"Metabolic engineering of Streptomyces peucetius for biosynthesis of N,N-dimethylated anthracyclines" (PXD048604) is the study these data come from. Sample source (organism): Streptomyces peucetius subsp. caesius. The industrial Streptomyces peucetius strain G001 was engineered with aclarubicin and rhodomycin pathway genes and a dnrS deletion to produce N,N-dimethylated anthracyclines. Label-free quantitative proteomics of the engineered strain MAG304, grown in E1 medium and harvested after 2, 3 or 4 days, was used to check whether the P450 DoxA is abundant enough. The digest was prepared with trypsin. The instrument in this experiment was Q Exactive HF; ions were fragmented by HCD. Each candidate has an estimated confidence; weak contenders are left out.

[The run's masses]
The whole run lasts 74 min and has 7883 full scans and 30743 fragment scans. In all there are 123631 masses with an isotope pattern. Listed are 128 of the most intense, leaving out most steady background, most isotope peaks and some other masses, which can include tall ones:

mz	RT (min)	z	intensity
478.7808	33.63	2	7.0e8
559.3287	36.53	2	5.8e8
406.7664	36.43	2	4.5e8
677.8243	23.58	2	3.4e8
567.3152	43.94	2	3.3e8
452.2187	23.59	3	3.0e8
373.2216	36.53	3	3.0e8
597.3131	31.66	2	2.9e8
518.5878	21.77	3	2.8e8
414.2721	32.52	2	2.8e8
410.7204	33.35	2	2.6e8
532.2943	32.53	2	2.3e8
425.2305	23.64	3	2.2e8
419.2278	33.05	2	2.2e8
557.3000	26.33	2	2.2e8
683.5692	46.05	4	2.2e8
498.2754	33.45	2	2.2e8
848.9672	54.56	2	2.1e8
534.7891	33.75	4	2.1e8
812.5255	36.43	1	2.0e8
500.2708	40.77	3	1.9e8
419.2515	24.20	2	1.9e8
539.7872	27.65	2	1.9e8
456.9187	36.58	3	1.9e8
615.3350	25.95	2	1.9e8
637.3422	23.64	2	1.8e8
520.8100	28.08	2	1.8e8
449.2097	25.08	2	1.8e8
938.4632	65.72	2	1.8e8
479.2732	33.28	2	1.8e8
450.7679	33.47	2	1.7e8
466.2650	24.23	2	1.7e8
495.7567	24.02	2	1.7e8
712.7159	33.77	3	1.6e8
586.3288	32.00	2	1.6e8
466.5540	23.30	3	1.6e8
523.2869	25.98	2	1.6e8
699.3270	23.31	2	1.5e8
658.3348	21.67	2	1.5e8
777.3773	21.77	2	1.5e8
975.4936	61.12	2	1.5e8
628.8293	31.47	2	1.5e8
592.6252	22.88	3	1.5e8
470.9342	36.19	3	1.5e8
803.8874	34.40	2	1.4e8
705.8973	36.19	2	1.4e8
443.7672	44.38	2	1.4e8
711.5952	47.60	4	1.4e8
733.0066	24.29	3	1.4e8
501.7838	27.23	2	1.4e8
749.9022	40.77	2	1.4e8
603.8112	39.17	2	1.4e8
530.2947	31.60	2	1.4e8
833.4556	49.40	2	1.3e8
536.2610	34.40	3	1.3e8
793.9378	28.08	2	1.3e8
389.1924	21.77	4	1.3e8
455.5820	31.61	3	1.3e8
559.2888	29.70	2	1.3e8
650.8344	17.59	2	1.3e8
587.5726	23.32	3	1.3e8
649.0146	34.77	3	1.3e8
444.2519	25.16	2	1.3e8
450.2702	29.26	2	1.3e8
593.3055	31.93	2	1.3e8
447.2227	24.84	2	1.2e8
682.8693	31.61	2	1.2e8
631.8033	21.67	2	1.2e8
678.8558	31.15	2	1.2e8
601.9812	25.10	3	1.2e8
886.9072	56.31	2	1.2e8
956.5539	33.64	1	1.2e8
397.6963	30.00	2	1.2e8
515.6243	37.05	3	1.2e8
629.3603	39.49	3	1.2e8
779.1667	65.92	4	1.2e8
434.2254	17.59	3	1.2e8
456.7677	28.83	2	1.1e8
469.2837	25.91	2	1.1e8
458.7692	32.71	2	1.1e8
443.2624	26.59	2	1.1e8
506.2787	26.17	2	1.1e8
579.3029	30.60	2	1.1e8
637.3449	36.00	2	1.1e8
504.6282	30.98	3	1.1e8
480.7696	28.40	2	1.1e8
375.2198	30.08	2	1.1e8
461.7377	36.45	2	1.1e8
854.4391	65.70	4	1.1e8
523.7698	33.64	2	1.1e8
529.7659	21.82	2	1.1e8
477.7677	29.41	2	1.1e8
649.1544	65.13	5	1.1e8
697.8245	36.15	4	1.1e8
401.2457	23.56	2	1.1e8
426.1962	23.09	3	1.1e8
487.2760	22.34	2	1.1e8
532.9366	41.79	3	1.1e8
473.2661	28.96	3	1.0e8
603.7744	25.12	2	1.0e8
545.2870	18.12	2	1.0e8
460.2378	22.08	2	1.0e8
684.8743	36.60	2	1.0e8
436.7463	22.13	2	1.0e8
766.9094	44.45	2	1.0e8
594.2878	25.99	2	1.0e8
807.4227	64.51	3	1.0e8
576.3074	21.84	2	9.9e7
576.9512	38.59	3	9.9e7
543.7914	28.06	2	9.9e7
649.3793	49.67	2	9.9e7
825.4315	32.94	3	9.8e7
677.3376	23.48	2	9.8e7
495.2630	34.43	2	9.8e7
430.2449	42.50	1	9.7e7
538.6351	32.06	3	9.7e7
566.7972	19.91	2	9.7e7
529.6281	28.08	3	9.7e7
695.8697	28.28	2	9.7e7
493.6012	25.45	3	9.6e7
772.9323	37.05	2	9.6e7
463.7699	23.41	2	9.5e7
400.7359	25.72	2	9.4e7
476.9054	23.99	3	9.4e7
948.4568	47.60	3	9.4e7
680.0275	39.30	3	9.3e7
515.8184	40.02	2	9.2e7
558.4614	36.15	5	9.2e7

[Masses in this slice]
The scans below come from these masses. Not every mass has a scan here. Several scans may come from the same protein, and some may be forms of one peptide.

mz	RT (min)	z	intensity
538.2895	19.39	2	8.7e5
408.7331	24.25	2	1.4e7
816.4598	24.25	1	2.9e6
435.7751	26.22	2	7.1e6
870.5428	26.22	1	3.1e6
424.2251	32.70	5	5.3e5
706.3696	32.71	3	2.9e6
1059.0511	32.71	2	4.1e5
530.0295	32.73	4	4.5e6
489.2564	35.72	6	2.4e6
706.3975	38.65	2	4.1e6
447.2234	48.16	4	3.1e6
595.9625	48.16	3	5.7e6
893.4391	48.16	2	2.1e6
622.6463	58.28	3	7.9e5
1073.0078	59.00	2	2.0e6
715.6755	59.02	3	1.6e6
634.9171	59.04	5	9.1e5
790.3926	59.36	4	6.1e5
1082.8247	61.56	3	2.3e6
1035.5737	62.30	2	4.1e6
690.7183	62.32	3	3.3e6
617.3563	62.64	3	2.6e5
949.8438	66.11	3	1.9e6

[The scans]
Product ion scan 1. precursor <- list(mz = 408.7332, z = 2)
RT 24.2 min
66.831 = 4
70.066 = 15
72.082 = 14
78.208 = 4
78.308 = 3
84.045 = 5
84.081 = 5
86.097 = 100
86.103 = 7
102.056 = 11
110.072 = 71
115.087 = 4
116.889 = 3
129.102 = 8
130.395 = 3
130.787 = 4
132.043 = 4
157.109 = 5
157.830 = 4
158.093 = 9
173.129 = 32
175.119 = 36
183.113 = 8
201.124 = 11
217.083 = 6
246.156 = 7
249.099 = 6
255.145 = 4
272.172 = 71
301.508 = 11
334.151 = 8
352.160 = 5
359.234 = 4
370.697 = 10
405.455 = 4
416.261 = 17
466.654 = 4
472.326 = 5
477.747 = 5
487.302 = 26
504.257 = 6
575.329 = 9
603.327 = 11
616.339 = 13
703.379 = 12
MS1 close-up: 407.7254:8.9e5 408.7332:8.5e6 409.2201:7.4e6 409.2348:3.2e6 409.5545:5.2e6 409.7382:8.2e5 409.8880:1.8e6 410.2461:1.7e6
Peptide call: LSEAGLAR 99%
Protein: CbiX/SirB N-terminal domain-containing protein (OGH68_04350, A0ABY6I426)
What each peak is: immonium L/I = 86.097; y1 = 175.119; a2 = 173.129; y5 = 487.302; y4 = 416.261; y6 = 616.339; y7 = 703.379; b2 = 201.124; immonium E = 102.056; y1-NH3 = 158.093; b2-H2O = 183.113; y2 = 246.156; internal SE = 217.083; immonium E-H2O = 84.045; y1-H2O = 157.109; y3 = 359.234

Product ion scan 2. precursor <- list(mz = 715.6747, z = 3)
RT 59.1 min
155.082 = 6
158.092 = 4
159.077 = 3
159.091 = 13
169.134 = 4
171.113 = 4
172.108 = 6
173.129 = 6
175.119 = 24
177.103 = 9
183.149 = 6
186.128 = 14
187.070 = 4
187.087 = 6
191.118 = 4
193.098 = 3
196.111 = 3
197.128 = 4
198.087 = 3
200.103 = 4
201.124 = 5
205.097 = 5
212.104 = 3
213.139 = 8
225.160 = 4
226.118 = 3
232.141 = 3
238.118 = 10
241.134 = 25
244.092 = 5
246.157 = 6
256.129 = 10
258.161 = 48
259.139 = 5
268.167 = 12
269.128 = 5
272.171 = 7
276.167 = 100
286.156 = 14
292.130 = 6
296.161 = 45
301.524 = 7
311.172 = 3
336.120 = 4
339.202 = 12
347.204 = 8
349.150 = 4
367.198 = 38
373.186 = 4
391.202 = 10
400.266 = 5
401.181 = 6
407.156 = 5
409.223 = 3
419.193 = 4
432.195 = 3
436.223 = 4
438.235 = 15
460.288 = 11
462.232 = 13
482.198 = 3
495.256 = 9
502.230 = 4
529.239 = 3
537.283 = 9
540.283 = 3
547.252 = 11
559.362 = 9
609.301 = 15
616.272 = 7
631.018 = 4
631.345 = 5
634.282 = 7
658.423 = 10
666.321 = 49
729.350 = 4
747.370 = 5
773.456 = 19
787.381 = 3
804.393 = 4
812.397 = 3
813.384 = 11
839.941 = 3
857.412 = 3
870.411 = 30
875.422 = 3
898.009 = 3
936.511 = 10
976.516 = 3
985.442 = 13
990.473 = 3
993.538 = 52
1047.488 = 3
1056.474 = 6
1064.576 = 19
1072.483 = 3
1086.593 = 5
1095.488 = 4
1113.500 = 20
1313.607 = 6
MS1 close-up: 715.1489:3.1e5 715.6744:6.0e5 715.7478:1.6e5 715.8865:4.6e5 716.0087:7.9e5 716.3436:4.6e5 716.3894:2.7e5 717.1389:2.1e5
Peptide call: WVPGTYQSLGADGFGFADTR 99%
Protein: Pyruvate dehydrogenase E1 component (aceE, A0ABY6I4J5)
What each peak is: y2 = 276.167; y6 = 666.321; a2 = 258.161; y8 = 870.411; y1 = 175.119; y11 = 1113.500; y5 = 609.301; b2 = 286.156; immonium W = 159.091; y9 = 985.442; y4 = 462.232; internal PGTYQ = 547.252; y7 = 813.384; internal PGT = 256.129; internal PGT-H2O = 238.118; internal PGTYQS = 634.282; y13 = 1313.607; y10 = 1056.474; y2-NH3 = 259.139; internal GAD = 244.092; y11-H2O = 1095.488; y3-H2O = 373.186; y1-NH3 = 158.092; internal PGTY = 419.193

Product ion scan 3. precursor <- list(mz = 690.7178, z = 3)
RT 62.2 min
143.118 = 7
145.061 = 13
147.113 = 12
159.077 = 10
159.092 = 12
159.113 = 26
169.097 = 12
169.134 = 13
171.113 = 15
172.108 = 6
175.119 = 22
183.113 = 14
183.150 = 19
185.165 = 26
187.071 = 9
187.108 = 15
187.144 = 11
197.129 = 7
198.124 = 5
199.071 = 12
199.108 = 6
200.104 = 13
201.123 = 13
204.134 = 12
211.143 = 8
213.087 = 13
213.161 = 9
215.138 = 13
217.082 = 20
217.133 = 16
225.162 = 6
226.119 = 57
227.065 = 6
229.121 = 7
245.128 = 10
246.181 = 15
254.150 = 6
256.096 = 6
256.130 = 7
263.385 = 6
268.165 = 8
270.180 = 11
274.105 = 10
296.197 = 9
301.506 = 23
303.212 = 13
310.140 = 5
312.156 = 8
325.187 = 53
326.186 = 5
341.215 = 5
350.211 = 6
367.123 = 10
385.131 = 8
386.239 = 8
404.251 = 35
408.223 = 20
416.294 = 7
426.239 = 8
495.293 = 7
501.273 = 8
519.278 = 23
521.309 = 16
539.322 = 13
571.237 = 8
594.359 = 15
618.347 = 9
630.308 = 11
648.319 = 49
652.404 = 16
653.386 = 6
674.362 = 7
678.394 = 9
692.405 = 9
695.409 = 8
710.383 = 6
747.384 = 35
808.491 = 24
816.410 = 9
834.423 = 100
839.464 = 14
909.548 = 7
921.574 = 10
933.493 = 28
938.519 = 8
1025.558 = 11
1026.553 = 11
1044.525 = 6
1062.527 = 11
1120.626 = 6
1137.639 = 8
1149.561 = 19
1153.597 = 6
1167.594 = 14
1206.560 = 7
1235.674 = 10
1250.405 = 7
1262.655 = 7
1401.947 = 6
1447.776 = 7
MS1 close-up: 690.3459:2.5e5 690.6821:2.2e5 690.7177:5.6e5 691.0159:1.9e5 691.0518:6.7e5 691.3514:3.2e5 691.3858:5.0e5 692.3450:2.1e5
Peptide call: LGVPQVTLLSEVSVEDGTVK 99%
What each peak is: y8 = 834.423; internal VPQ = 325.187; y6 = 648.319; y7 = 747.384; y4 = 404.251; y9 = 933.493; b8 = 808.491; y5 = 519.278; y11 = 1149.561; internal PQVTLL = 652.404; b2 = 171.113; b6 = 594.359; y2 = 246.181; internal PQVTL = 539.322; y1 = 147.113; y10 = 1062.527; y6-H2O = 630.308; b3 = 270.180; b9 = 921.574; internal DGT = 274.105; b7-NH3 = 678.394; y8-H2O = 816.410; b7 = 695.409; y4-H2O = 386.239; b11 = 1137.639; y5-H2O = 501.273; y12 = 1262.655; b5 = 495.293; a2 = 143.118; b11-NH3 = 1120.626; y10-H2O = 1044.525; internal GVP = 254.150

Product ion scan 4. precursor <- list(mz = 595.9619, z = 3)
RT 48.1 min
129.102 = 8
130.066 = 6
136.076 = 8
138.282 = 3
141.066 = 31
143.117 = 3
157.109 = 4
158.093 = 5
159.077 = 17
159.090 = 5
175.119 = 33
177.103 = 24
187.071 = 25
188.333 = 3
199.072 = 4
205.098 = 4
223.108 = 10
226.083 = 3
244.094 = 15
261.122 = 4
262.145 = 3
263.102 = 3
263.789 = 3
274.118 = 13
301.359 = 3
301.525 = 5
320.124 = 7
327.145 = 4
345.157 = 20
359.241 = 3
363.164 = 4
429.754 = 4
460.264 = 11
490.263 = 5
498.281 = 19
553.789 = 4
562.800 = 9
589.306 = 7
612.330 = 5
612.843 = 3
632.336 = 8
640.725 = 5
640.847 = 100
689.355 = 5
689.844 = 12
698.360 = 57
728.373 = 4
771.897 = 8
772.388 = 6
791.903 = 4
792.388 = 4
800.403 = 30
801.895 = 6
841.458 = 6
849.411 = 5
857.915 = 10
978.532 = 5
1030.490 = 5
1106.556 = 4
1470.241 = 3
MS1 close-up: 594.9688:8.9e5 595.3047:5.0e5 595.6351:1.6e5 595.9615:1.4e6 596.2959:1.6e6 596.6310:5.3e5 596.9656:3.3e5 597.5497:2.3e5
Peptide call: ADGFDGVEHLREWVR 99%
What each peak is: y10++ = 640.847; y11++ = 698.360; y1 = 175.119; y13++ = 800.403; b2 = 187.071; internal GF-CO = 177.103; y7++ = 498.281; a2 = 159.077; b3 = 244.094; y11-NH3++ = 689.844; y3 = 460.264; y14++ = 857.915; y8++ = 562.800; y12++ = 771.897; y10-NH3++ = 632.336; internal DGF = 320.124; y4 = 589.306; y6-NH3 = 841.458; y9++ = 612.330; y11-H2O++ = 689.355; y14-NH3++ = 849.411; y7-NH3 = 978.532; immonium W = 159.090; y1-NH3 = 158.093; y13-NH3++ = 791.903; y6++ = 429.754; y8-H2O++ = 553.789; y1-H2O = 157.109; y5-NH3 = 728.373; internal GF = 205.098; internal FD = 263.102; b3-H2O = 226.083

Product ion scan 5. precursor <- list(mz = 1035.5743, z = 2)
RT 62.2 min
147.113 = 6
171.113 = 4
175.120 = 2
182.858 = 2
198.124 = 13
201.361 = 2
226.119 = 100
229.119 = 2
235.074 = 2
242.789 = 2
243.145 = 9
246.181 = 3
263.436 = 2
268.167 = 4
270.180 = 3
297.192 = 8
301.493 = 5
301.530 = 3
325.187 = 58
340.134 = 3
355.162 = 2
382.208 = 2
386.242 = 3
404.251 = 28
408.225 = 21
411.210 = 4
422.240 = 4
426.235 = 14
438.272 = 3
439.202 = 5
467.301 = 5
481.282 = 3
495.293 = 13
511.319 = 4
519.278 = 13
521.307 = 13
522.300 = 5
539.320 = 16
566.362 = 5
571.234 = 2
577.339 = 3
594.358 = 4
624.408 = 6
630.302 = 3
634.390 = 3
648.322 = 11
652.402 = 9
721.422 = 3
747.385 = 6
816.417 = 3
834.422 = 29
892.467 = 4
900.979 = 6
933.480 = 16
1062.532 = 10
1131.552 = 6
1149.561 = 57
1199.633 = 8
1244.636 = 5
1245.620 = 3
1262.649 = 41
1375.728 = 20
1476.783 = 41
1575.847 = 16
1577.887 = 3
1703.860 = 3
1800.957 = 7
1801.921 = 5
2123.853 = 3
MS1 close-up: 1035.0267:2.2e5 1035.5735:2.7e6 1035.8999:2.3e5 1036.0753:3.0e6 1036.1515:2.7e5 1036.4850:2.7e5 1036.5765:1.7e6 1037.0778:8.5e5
The same neutral mass as scan 3, in a different charge state and at about the same time. Recurring here: that scan's y5, y6, y7, y8, y9, y10, y11 and y12.
Peptide call: LGVPQVTLLSEVSVEDGTVK 99%
What each peak is: internal PQ = 226.119; internal VPQ = 325.187; y11 = 1149.561; y12 = 1262.649; y14 = 1476.783; y8 = 834.422; y4 = 404.251; y13 = 1375.728; y9 = 933.480; y15 = 1575.847; internal PQVTL = 539.320; internal PQVT = 426.235; internal PQ-CO = 198.124; b5 = 495.293; y5 = 519.278; y6 = 648.322; y10 = 1062.532; internal PQVTLL = 652.402; y17 = 1800.957; y7 = 747.385; y11-H2O = 1131.552; y1 = 147.113; y17++ = 900.979; y12-H2O = 1244.636; a5 = 467.301; a6 = 566.362; b2 = 171.113; b6 = 594.358; y17-NH3++ = 892.467; b3 = 270.180; y12-NH3 = 1245.620; y4-H2O = 386.242; y6-H2O = 630.302; y8-H2O = 816.417; b6-NH3 = 577.339; y2 = 246.181; internal GVPQ = 382.208; internal EV = 229.119

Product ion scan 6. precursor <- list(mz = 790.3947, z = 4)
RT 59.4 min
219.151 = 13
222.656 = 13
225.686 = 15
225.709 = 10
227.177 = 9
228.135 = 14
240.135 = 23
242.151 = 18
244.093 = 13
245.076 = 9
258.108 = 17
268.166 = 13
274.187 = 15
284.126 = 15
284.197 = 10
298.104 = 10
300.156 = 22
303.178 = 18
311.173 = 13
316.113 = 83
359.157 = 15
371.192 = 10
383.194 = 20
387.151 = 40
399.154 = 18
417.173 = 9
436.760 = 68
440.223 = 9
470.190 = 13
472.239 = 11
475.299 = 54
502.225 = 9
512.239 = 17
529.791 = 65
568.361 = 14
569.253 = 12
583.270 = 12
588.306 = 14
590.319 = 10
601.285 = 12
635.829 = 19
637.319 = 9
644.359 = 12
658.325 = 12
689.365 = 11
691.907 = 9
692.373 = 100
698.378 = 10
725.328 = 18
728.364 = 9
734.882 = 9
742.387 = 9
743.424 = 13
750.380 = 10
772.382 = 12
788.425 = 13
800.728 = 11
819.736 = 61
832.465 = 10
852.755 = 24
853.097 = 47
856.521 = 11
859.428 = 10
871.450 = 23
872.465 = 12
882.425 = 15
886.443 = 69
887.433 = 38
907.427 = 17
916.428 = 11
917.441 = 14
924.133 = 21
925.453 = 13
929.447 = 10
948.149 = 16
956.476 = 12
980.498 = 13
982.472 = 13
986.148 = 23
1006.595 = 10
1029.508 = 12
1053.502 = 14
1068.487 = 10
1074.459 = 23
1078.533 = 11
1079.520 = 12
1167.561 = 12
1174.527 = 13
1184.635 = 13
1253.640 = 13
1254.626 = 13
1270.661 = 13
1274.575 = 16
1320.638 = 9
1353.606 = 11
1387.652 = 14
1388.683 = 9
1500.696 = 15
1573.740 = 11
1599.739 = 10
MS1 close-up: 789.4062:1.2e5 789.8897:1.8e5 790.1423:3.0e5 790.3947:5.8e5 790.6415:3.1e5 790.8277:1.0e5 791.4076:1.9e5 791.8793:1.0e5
Peptide call: AEDALTVGGSGRWDSVGDIPDADIWELRR selected as M+2 90%
What each peak is: y11++ = 692.373; b3 = 316.113; y24+++ = 886.443; y6++ = 436.760; y8++ = 529.791; y22+++ = 819.736; y23+++ isotope = 853.097; b4 = 387.151; y23+++ = 852.755; y15++ = 871.450; y27+++ = 986.148; internal DAL = 300.156; y25+++ = 924.133; internal GDIP = 383.194; y10++ = 635.829; internal PDAD = 399.154; internal PDADI = 512.239; a4 = 359.157; internal PDA = 284.126; y3++ = 222.656; y10-NH3 = 1253.640; y10 = 1270.661; b6-H2O = 583.270; b6 = 601.285; y21+++ = 800.728; b3-H2O = 298.104; y24-NH3++ = 1320.638

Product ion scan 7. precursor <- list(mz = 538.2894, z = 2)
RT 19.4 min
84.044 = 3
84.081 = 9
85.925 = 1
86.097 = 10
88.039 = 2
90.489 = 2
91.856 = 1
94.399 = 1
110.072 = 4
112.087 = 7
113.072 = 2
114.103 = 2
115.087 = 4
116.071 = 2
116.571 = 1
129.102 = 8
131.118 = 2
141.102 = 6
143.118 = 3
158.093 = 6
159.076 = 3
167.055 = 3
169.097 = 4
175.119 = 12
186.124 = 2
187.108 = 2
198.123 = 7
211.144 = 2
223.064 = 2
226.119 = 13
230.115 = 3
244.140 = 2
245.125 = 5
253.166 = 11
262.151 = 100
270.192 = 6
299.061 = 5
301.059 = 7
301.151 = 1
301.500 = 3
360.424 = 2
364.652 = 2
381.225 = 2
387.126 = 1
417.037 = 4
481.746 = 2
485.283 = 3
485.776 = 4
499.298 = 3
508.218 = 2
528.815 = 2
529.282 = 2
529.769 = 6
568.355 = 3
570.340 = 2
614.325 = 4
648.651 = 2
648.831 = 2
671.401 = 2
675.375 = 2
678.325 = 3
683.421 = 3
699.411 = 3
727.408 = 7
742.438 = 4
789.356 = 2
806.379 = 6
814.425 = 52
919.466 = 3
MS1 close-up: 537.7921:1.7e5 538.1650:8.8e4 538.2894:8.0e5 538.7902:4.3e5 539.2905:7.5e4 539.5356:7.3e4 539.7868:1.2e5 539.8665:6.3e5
Peptide call: IRQAVMDSR 99%
Protein: CbiX/SirB N-terminal domain-containing protein (OGH68_04350, A0ABY6I426)
What each peak is: y2 = 262.151; b7 = 814.425; y1 = 175.119; b2-NH3 = 253.166; immonium L/I = 86.097; immonium R-NH3 = 112.087; y7 = 806.379; b2 = 270.192; y1-NH3 = 158.093; y2-NH3 = 245.125; b5 = 568.355; y6 = 678.325; immonium Q-NH3 = 84.044; prec-H2O++ = 529.282; y7-NH3 = 789.356; y8++ = 481.746; y4 = 508.218; b3-NH3 = 381.225; y2-H2O = 244.140; immonium D = 88.039

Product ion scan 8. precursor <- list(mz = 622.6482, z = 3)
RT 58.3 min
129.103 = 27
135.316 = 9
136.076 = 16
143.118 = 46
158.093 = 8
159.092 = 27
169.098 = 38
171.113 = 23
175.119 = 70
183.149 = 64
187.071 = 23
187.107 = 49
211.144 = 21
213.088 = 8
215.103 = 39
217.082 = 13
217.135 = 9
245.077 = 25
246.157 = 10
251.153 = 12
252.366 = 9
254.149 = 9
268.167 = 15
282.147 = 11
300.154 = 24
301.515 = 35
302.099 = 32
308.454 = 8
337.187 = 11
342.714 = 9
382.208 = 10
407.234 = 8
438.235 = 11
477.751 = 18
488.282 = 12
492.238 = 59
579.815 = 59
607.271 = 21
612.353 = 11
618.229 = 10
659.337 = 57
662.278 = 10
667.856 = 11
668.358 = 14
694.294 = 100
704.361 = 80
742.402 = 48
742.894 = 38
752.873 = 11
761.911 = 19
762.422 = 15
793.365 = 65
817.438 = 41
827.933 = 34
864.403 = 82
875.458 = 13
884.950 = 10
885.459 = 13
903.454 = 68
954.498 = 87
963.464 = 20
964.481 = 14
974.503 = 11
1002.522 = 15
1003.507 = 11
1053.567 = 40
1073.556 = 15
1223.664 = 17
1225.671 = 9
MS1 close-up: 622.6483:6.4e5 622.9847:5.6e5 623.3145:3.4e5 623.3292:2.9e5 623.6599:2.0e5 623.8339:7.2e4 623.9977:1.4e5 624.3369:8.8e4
Peptide call: KLSGSEGPFVAVSDWMR 99%
Protein: Pyruvate dehydrogenase E1 component (aceE, A0ABY6I4J5)
What each peak is: y5 = 694.294; y7 = 864.403; y1 = 175.119; b9 = 903.454; y6 = 793.365; y3 = 492.238; b7 = 659.337; immonium W = 159.092; y4 = 607.271; y8 = 963.464; b10 = 1002.522; b11 = 1073.556; a9 = 875.458; y1-NH3 = 158.093
Looks chimeric with: VDEGIEGLVHISELAER [z=3] - b2 = 215.103; y4 = 488.282; y6 = 704.361; y7 = 817.438; y8 = 954.498; y9 = 1053.567; y11 = 1223.664

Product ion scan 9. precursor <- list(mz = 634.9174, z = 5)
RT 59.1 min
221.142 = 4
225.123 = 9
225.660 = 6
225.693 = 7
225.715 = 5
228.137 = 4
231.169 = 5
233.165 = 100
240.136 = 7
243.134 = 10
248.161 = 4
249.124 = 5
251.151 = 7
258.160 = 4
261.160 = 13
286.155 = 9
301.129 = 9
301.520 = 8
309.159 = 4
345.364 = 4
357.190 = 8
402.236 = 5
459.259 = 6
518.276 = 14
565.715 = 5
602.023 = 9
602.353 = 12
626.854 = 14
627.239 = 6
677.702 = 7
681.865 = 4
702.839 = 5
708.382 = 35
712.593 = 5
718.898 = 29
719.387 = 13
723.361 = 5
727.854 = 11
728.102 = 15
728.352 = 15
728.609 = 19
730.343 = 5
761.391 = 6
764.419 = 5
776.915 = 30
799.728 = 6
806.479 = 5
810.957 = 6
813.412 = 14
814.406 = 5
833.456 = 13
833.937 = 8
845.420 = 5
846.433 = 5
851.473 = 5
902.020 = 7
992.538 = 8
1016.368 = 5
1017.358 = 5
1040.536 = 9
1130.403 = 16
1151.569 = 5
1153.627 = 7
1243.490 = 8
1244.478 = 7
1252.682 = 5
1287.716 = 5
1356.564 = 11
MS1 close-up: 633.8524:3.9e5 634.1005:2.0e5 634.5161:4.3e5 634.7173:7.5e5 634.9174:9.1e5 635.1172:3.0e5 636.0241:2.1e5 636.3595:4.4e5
Peptide call: FITSGEHDMEENILHYVLARPEGAGPGTK selected as M+2 98%
What each peak is: a2 = 233.165; y14++ = 708.382; y15++ = 776.915; y13++ = 626.854; y15+++ = 518.276; y9 = 813.412; y16++ = 833.456; b2 = 261.160; internal HY = 301.129; y11 = 1040.536; internal LH = 251.151; y12 = 1153.627; y22+++ = 799.728; y21+++ = 761.391; y5 = 459.259; y23+++ = 845.420; y13 = 1252.682; y4 = 402.236; internal NI = 228.137; y2 = 248.161

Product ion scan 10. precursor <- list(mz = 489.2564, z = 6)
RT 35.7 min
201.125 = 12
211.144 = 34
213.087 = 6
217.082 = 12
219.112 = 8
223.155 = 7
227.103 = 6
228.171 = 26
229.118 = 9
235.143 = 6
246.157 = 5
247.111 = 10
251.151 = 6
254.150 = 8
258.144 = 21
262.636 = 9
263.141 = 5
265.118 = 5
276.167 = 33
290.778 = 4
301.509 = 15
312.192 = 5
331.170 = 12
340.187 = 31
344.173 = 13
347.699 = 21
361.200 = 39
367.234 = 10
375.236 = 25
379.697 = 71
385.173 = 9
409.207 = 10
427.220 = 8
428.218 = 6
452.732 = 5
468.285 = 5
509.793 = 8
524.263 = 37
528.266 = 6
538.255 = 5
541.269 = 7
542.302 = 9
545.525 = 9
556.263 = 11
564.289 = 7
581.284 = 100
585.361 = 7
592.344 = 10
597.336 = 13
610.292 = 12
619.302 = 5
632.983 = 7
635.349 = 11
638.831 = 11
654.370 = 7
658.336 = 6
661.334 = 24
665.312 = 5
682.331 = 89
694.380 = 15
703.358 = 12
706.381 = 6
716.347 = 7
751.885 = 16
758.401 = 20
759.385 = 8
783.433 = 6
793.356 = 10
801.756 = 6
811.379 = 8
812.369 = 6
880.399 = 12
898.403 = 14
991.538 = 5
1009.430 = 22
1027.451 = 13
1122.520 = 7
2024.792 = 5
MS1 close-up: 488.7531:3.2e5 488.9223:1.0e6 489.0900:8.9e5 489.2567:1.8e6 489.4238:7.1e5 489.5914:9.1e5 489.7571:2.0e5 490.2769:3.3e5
Peptide call: EAVEVERHNLLHPEEEQRVPYVTR selected as M+1 90%
Protein: Pyruvate dehydrogenase E1 component (aceE, A0ABY6I4J5)
What each peak is: y2 = 276.167; y3 = 375.236; y18+++ = 758.401; y12++ = 751.885; y11++ = 703.358; y10++ = 638.831; y5 = 635.349; y8++ = 509.793; b5 = 528.266

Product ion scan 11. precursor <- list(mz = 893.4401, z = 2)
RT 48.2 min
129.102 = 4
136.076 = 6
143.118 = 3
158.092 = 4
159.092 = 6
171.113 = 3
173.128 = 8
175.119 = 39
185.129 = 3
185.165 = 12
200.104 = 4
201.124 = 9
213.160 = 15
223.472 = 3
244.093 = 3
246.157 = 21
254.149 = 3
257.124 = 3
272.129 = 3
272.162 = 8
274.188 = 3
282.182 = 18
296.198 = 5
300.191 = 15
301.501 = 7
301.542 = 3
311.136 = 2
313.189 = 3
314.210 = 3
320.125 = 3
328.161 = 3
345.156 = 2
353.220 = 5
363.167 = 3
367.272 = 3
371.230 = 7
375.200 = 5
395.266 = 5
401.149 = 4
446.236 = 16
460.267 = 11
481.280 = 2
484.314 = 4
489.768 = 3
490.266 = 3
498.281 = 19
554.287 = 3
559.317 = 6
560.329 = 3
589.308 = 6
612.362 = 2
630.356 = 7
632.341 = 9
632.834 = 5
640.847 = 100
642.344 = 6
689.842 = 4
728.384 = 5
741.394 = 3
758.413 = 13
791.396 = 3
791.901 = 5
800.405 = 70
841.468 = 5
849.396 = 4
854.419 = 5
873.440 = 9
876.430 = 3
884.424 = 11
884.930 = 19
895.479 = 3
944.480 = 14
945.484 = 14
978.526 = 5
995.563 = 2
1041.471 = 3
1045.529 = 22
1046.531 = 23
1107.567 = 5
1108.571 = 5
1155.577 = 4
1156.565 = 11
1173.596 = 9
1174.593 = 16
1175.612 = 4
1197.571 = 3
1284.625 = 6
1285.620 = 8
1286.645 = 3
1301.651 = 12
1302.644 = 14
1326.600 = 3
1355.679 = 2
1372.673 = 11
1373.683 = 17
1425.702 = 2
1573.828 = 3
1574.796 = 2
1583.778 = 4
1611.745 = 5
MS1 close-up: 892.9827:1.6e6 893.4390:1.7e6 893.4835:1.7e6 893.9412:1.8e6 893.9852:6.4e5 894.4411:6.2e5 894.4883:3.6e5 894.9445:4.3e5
Same neutral mass as scan 4, at another charge and at about the same time. Shared peaks include that scan's b3, y1, y3, y4, y7++, y10++ and y13++.
Peptide call: ADGFDGVEHLREWVR 99%
What each peak is: y10++ = 640.847; y13++ = 800.405; y1 = 175.119; prec-NH3++ = 884.930; y7++ = 498.281; y3 = 460.267; prec-H2O++ = 884.424; y10-NH3++ = 632.341; y4 = 589.308; immonium W = 159.092; y7-NH3 = 978.526; b14 = 1611.745; y8-NH3 isotope = 1108.571; y5-NH3 = 728.384; y6-NH3 = 841.468; y8-NH3 = 1107.567; y13-NH3++ = 791.901; y14-NH3++ = 849.396; y1-NH3 = 158.092; y11-NH3++ = 689.842; b12 = 1326.600; y2 = 274.188; b3 = 244.093; y7-NH3++ isotope = 490.266; b11 = 1197.571; y13-H2O++ = 791.396; y7-NH3++ = 489.768; y8-NH3++ = 554.287; internal DGF = 320.125; b10 = 1041.471; y7 = 995.563
Looks chimeric with: VLSLAQQTADQAIAEAR [z=2] - b2 = 213.160; y2 = 246.157; b3 = 300.191; y3 = 375.200; y4 = 446.236; b5 = 484.314; y5 = 559.317; y6 = 630.356; y7 = 758.413; y8 = 873.440; y9 = 944.480; y10 = 1045.529; y12 = 1301.651

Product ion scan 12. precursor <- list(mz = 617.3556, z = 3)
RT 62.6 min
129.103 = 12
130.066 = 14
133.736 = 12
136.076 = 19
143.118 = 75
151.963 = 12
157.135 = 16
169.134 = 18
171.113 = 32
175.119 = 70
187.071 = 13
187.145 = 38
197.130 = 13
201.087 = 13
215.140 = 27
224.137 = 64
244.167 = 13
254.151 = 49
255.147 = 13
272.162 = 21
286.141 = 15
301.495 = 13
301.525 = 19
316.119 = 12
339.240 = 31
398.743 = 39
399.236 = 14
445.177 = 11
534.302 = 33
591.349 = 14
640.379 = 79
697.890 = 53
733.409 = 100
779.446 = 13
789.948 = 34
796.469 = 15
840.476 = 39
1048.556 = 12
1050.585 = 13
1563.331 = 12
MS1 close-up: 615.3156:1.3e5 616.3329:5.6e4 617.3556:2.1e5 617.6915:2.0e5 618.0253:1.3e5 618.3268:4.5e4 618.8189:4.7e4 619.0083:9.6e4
Peptide call: GLTLADVLAAEGPLTPRR 90%
What each peak is: y14++ = 733.409; y12++ = 640.379; a2 = 143.118; y1 = 175.119; y13++ = 697.890; b3-H2O = 254.151; y7++ = 398.743; y16++ = 840.476; internal LT-CO = 187.145; y15++ = 789.948; y10++ = 534.302; b2 = 171.113; internal LT = 215.140; b3 = 272.162; internal ADV = 286.141; internal AE = 201.087; internal LT-H2O = 197.130; internal AD = 187.071; y7-NH3 = 779.446; a3 = 244.167

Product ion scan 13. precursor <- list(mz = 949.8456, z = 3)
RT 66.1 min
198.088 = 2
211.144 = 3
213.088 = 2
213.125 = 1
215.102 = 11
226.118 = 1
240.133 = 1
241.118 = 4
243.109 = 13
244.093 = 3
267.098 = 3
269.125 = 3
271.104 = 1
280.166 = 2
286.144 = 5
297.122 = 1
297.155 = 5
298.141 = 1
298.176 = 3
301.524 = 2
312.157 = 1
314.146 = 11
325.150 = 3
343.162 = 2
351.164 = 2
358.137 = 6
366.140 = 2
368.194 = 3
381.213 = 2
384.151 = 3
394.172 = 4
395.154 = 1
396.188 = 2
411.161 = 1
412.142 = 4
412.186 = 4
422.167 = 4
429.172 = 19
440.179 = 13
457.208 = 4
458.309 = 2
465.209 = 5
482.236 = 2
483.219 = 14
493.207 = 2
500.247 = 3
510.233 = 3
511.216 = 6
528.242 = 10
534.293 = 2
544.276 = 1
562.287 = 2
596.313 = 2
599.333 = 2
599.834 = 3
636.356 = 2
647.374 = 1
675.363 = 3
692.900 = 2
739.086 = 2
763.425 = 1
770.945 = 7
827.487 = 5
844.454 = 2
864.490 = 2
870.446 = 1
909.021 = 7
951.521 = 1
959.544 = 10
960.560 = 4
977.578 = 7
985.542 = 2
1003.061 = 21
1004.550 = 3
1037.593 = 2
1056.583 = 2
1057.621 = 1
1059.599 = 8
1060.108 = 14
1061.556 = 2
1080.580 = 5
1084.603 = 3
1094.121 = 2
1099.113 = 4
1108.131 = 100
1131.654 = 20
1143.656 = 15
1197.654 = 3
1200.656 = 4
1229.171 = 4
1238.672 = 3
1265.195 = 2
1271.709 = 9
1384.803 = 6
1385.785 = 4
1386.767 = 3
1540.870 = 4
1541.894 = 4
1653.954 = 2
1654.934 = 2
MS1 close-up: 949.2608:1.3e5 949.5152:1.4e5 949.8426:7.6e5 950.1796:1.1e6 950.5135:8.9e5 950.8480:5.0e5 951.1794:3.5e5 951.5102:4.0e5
Peptide call: no reliable match

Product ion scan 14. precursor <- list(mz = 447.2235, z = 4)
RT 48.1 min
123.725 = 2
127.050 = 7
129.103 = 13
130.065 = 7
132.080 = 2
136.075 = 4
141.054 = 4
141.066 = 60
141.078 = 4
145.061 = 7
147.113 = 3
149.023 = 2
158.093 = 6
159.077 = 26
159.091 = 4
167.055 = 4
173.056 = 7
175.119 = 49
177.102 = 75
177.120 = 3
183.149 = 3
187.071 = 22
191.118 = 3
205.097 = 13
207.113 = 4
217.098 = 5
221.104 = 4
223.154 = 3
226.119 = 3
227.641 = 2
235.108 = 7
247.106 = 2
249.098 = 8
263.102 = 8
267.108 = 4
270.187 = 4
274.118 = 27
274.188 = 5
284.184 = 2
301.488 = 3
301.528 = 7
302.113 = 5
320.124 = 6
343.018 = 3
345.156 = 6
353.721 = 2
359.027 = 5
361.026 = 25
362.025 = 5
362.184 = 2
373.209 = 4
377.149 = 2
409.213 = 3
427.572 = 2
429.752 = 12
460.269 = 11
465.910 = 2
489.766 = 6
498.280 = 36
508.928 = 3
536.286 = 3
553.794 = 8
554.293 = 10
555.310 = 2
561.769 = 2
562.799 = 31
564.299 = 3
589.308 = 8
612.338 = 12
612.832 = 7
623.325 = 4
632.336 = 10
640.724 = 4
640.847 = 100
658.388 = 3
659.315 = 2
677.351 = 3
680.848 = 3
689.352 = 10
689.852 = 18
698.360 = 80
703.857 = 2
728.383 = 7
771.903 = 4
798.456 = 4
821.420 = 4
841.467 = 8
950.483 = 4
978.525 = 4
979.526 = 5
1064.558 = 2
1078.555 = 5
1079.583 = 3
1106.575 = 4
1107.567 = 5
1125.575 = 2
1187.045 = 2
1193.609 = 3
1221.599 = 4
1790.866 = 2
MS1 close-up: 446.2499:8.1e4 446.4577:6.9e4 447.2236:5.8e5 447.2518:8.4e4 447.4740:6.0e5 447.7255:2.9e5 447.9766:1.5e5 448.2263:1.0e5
The same neutral mass as scan 11, at another charge and at about the same time. Recurring here: that scan's y1, y2, y3, y4, y7++ and y10++.
Peptide call: ADGFDGVEHLREWVR 99%
What each peak is: y10++ = 640.847; y11++ = 698.360; internal GF-CO = 177.102; y1 = 175.119; y7++ = 498.280; y8++ = 562.799; a2 = 159.077; b2 = 187.071; y11-NH3++ = 689.852; internal GF = 205.097; y9++ = 612.338; y6++ = 429.752; y3 = 460.269; y10-NH3++ = 632.336; y11-H2O++ = 689.352; y8-NH3++ = 554.293; y6-NH3 = 841.467; internal FD = 263.102; internal EH-H2O = 249.098; y8-H2O++ = 553.794; y4 = 589.308; internal DG = 173.056; internal DG-CO = 145.061; y5-NH3 = 728.383; internal FD-CO = 235.108; y7-NH3++ = 489.766; internal DGF = 320.124; y1-NH3 = 158.093; y8-NH3 = 1107.567; y2 = 274.188; internal EH = 267.108; y5++ = 373.209; y7-NH3 = 978.525; immonium W = 159.091; y8-H2O = 1106.575; y12++ = 771.903; y10+++ = 427.572; y11+++ = 465.910; internal GFDG = 377.149

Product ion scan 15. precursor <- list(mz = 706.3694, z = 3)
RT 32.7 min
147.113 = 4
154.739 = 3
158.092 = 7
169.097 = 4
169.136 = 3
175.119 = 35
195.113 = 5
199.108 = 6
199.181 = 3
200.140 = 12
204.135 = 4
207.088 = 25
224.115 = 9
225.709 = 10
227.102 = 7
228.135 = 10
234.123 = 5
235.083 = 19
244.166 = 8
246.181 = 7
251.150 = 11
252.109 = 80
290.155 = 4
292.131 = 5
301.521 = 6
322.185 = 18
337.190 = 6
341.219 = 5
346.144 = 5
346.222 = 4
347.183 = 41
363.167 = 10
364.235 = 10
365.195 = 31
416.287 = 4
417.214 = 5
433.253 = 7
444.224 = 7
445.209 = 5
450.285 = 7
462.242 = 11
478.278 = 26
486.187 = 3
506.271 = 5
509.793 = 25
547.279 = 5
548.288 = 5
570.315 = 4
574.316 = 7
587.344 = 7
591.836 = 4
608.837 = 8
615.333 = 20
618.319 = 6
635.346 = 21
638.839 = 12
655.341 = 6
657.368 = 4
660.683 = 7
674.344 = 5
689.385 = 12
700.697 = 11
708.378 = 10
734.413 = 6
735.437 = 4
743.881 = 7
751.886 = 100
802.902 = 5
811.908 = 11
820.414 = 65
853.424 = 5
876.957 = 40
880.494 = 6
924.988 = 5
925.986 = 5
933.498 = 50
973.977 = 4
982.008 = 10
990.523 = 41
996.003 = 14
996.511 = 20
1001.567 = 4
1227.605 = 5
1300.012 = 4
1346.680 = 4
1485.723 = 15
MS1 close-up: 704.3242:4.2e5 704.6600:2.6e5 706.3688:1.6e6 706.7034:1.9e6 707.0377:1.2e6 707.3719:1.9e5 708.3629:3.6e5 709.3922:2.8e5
Peptide call: HNLLHPEEEQRVPYVTR 99%
Protein: Pyruvate dehydrogenase E1 component (aceE, A0ABY6I4J5)
What each peak is: y12++ = 751.886; b2 = 252.109; y13++ = 820.414; y15++ = 933.498; y16++ = 990.523; b3-H2O = 347.183; y14++ = 876.957; y1 = 175.119; b3 = 365.195; b4 = 478.278; y8++ = 509.793; y5 = 635.346; b5 = 615.333; b2-NH3 = 235.083; y12-NH3 = 1485.723; internal NL-CO = 200.140; y10++ = 638.839; prec-NH3+++ = 700.697; internal LH = 251.150; y13-NH3++ = 811.908; internal LLH = 364.235; y16-NH3++ = 982.008; internal NL = 228.135; a2 = 224.115; y16+++ = 660.683; y1-NH3 = 158.092; a5 = 587.344; y9++ = 574.316; a4 = 450.285; internal PE = 227.102; y5-NH3 = 618.319; y6 = 734.413; internal PE-CO = 199.108; internal NLL = 341.219; y15-NH3++ = 924.988

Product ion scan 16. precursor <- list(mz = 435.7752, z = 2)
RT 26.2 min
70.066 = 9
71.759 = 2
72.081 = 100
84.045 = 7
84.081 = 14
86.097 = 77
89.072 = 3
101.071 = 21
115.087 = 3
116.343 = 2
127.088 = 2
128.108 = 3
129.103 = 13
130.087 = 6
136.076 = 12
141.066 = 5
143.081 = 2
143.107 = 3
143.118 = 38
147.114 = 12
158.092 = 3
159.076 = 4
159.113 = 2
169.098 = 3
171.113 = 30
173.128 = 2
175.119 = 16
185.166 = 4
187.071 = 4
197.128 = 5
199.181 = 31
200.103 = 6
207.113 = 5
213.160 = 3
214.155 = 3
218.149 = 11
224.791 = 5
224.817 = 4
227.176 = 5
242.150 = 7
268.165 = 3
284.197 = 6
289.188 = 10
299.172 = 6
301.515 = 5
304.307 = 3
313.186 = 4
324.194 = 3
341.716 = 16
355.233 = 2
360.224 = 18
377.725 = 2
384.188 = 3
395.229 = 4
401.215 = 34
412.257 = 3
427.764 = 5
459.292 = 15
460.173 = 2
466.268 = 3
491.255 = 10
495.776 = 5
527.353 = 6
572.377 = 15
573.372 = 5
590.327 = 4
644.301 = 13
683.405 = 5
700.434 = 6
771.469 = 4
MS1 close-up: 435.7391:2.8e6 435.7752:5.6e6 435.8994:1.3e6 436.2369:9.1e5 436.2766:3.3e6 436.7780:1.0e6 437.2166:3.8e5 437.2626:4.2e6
Peptide call: VAQLVAAAK 99%
What each peak is: immonium V = 72.081; immonium L/I = 86.097; a2 = 143.118; b2 = 171.113; immonium Q = 101.071; y4 = 360.224; y6 = 572.377; y5 = 459.292; immonium K-NH3 = 84.081; y1-H2O = 129.103; y1 = 147.114; y2 = 218.149; y3 = 289.188; internal QL = 242.150; immonium Q-NH3 = 84.045; y1-NH3 = 130.087; internal AQ = 200.103; b3 = 299.172; y7 = 700.434; y7-NH3 = 683.405; y8 = 771.469; b4-NH3 = 395.229; internal LV-CO = 185.166; internal AQL = 313.186; internal AA-CO = 115.087; b4 = 412.257; internal LV = 213.160; internal QL-CO = 214.155; internal AA = 143.081; y8-NH3++ = 377.725
Looks chimeric with: LLGADPER [z=2] - y1 = 175.119; b2 = 227.176; b3 = 284.197; b4 = 355.233; y3 = 401.215; y6 = 644.301

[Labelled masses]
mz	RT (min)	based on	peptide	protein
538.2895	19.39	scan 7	IRQAVMDSR	CbiX/SirB N-terminal domain-containing protein (A0ABY6I426)
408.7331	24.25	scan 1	LSEAGLAR	CbiX/SirB N-terminal domain-containing protein (A0ABY6I426)
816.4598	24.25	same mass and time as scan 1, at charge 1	LSEAGLAR	CbiX/SirB N-terminal domain-containing protein (A0ABY6I426)
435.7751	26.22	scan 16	VAQLVAAAK	-
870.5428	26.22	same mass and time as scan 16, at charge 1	VAQLVAAAK	-
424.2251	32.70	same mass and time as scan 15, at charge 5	HNLLHPEEEQRVPYVTR	aceE
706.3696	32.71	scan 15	HNLLHPEEEQRVPYVTR	aceE
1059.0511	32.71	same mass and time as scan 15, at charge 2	HNLLHPEEEQRVPYVTR	aceE
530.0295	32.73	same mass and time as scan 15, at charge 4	HNLLHPEEEQRVPYVTR	aceE
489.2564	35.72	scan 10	EAVEVERHNLLHPEEEQRVPYVTR selected as M+1	aceE
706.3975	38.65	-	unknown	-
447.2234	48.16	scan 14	ADGFDGVEHLREWVR	-
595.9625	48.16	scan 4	ADGFDGVEHLREWVR	-
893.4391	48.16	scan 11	ADGFDGVEHLREWVR	-
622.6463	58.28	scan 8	KLSGSEGPFVAVSDWMR	aceE
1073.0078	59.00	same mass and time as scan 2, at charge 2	WVPGTYQSLGADGFGFADTR	aceE
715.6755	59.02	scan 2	WVPGTYQSLGADGFGFADTR	aceE
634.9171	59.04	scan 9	FITSGEHDMEENILHYVLARPEGAGPGTK selected as M+2	-
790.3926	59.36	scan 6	AEDALTVGGSGRWDSVGDIPDADIWELRR selected as M+2	-
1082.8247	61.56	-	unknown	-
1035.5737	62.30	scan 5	LGVPQVTLLSEVSVEDGTVK	-
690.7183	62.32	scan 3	LGVPQVTLLSEVSVEDGTVK	-
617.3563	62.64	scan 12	GLTLADVLAAEGPLTPRR	-
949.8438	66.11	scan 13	unknown	-

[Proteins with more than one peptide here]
- Scans 1 and 7: 2 peptides of CbiX/SirB N-terminal domain-containing protein (OGH68_04350, A0ABY6I426). These scans cover residues 136-144 and 167-174 of its 306 residues.
- Scans 2, 8, 10 and 15: 4 peptides of Pyruvate dehydrogenase E1 component (aceE, A0ABY6I4J5). These scans cover residues 785-825 and 834-853 of its 910 residues.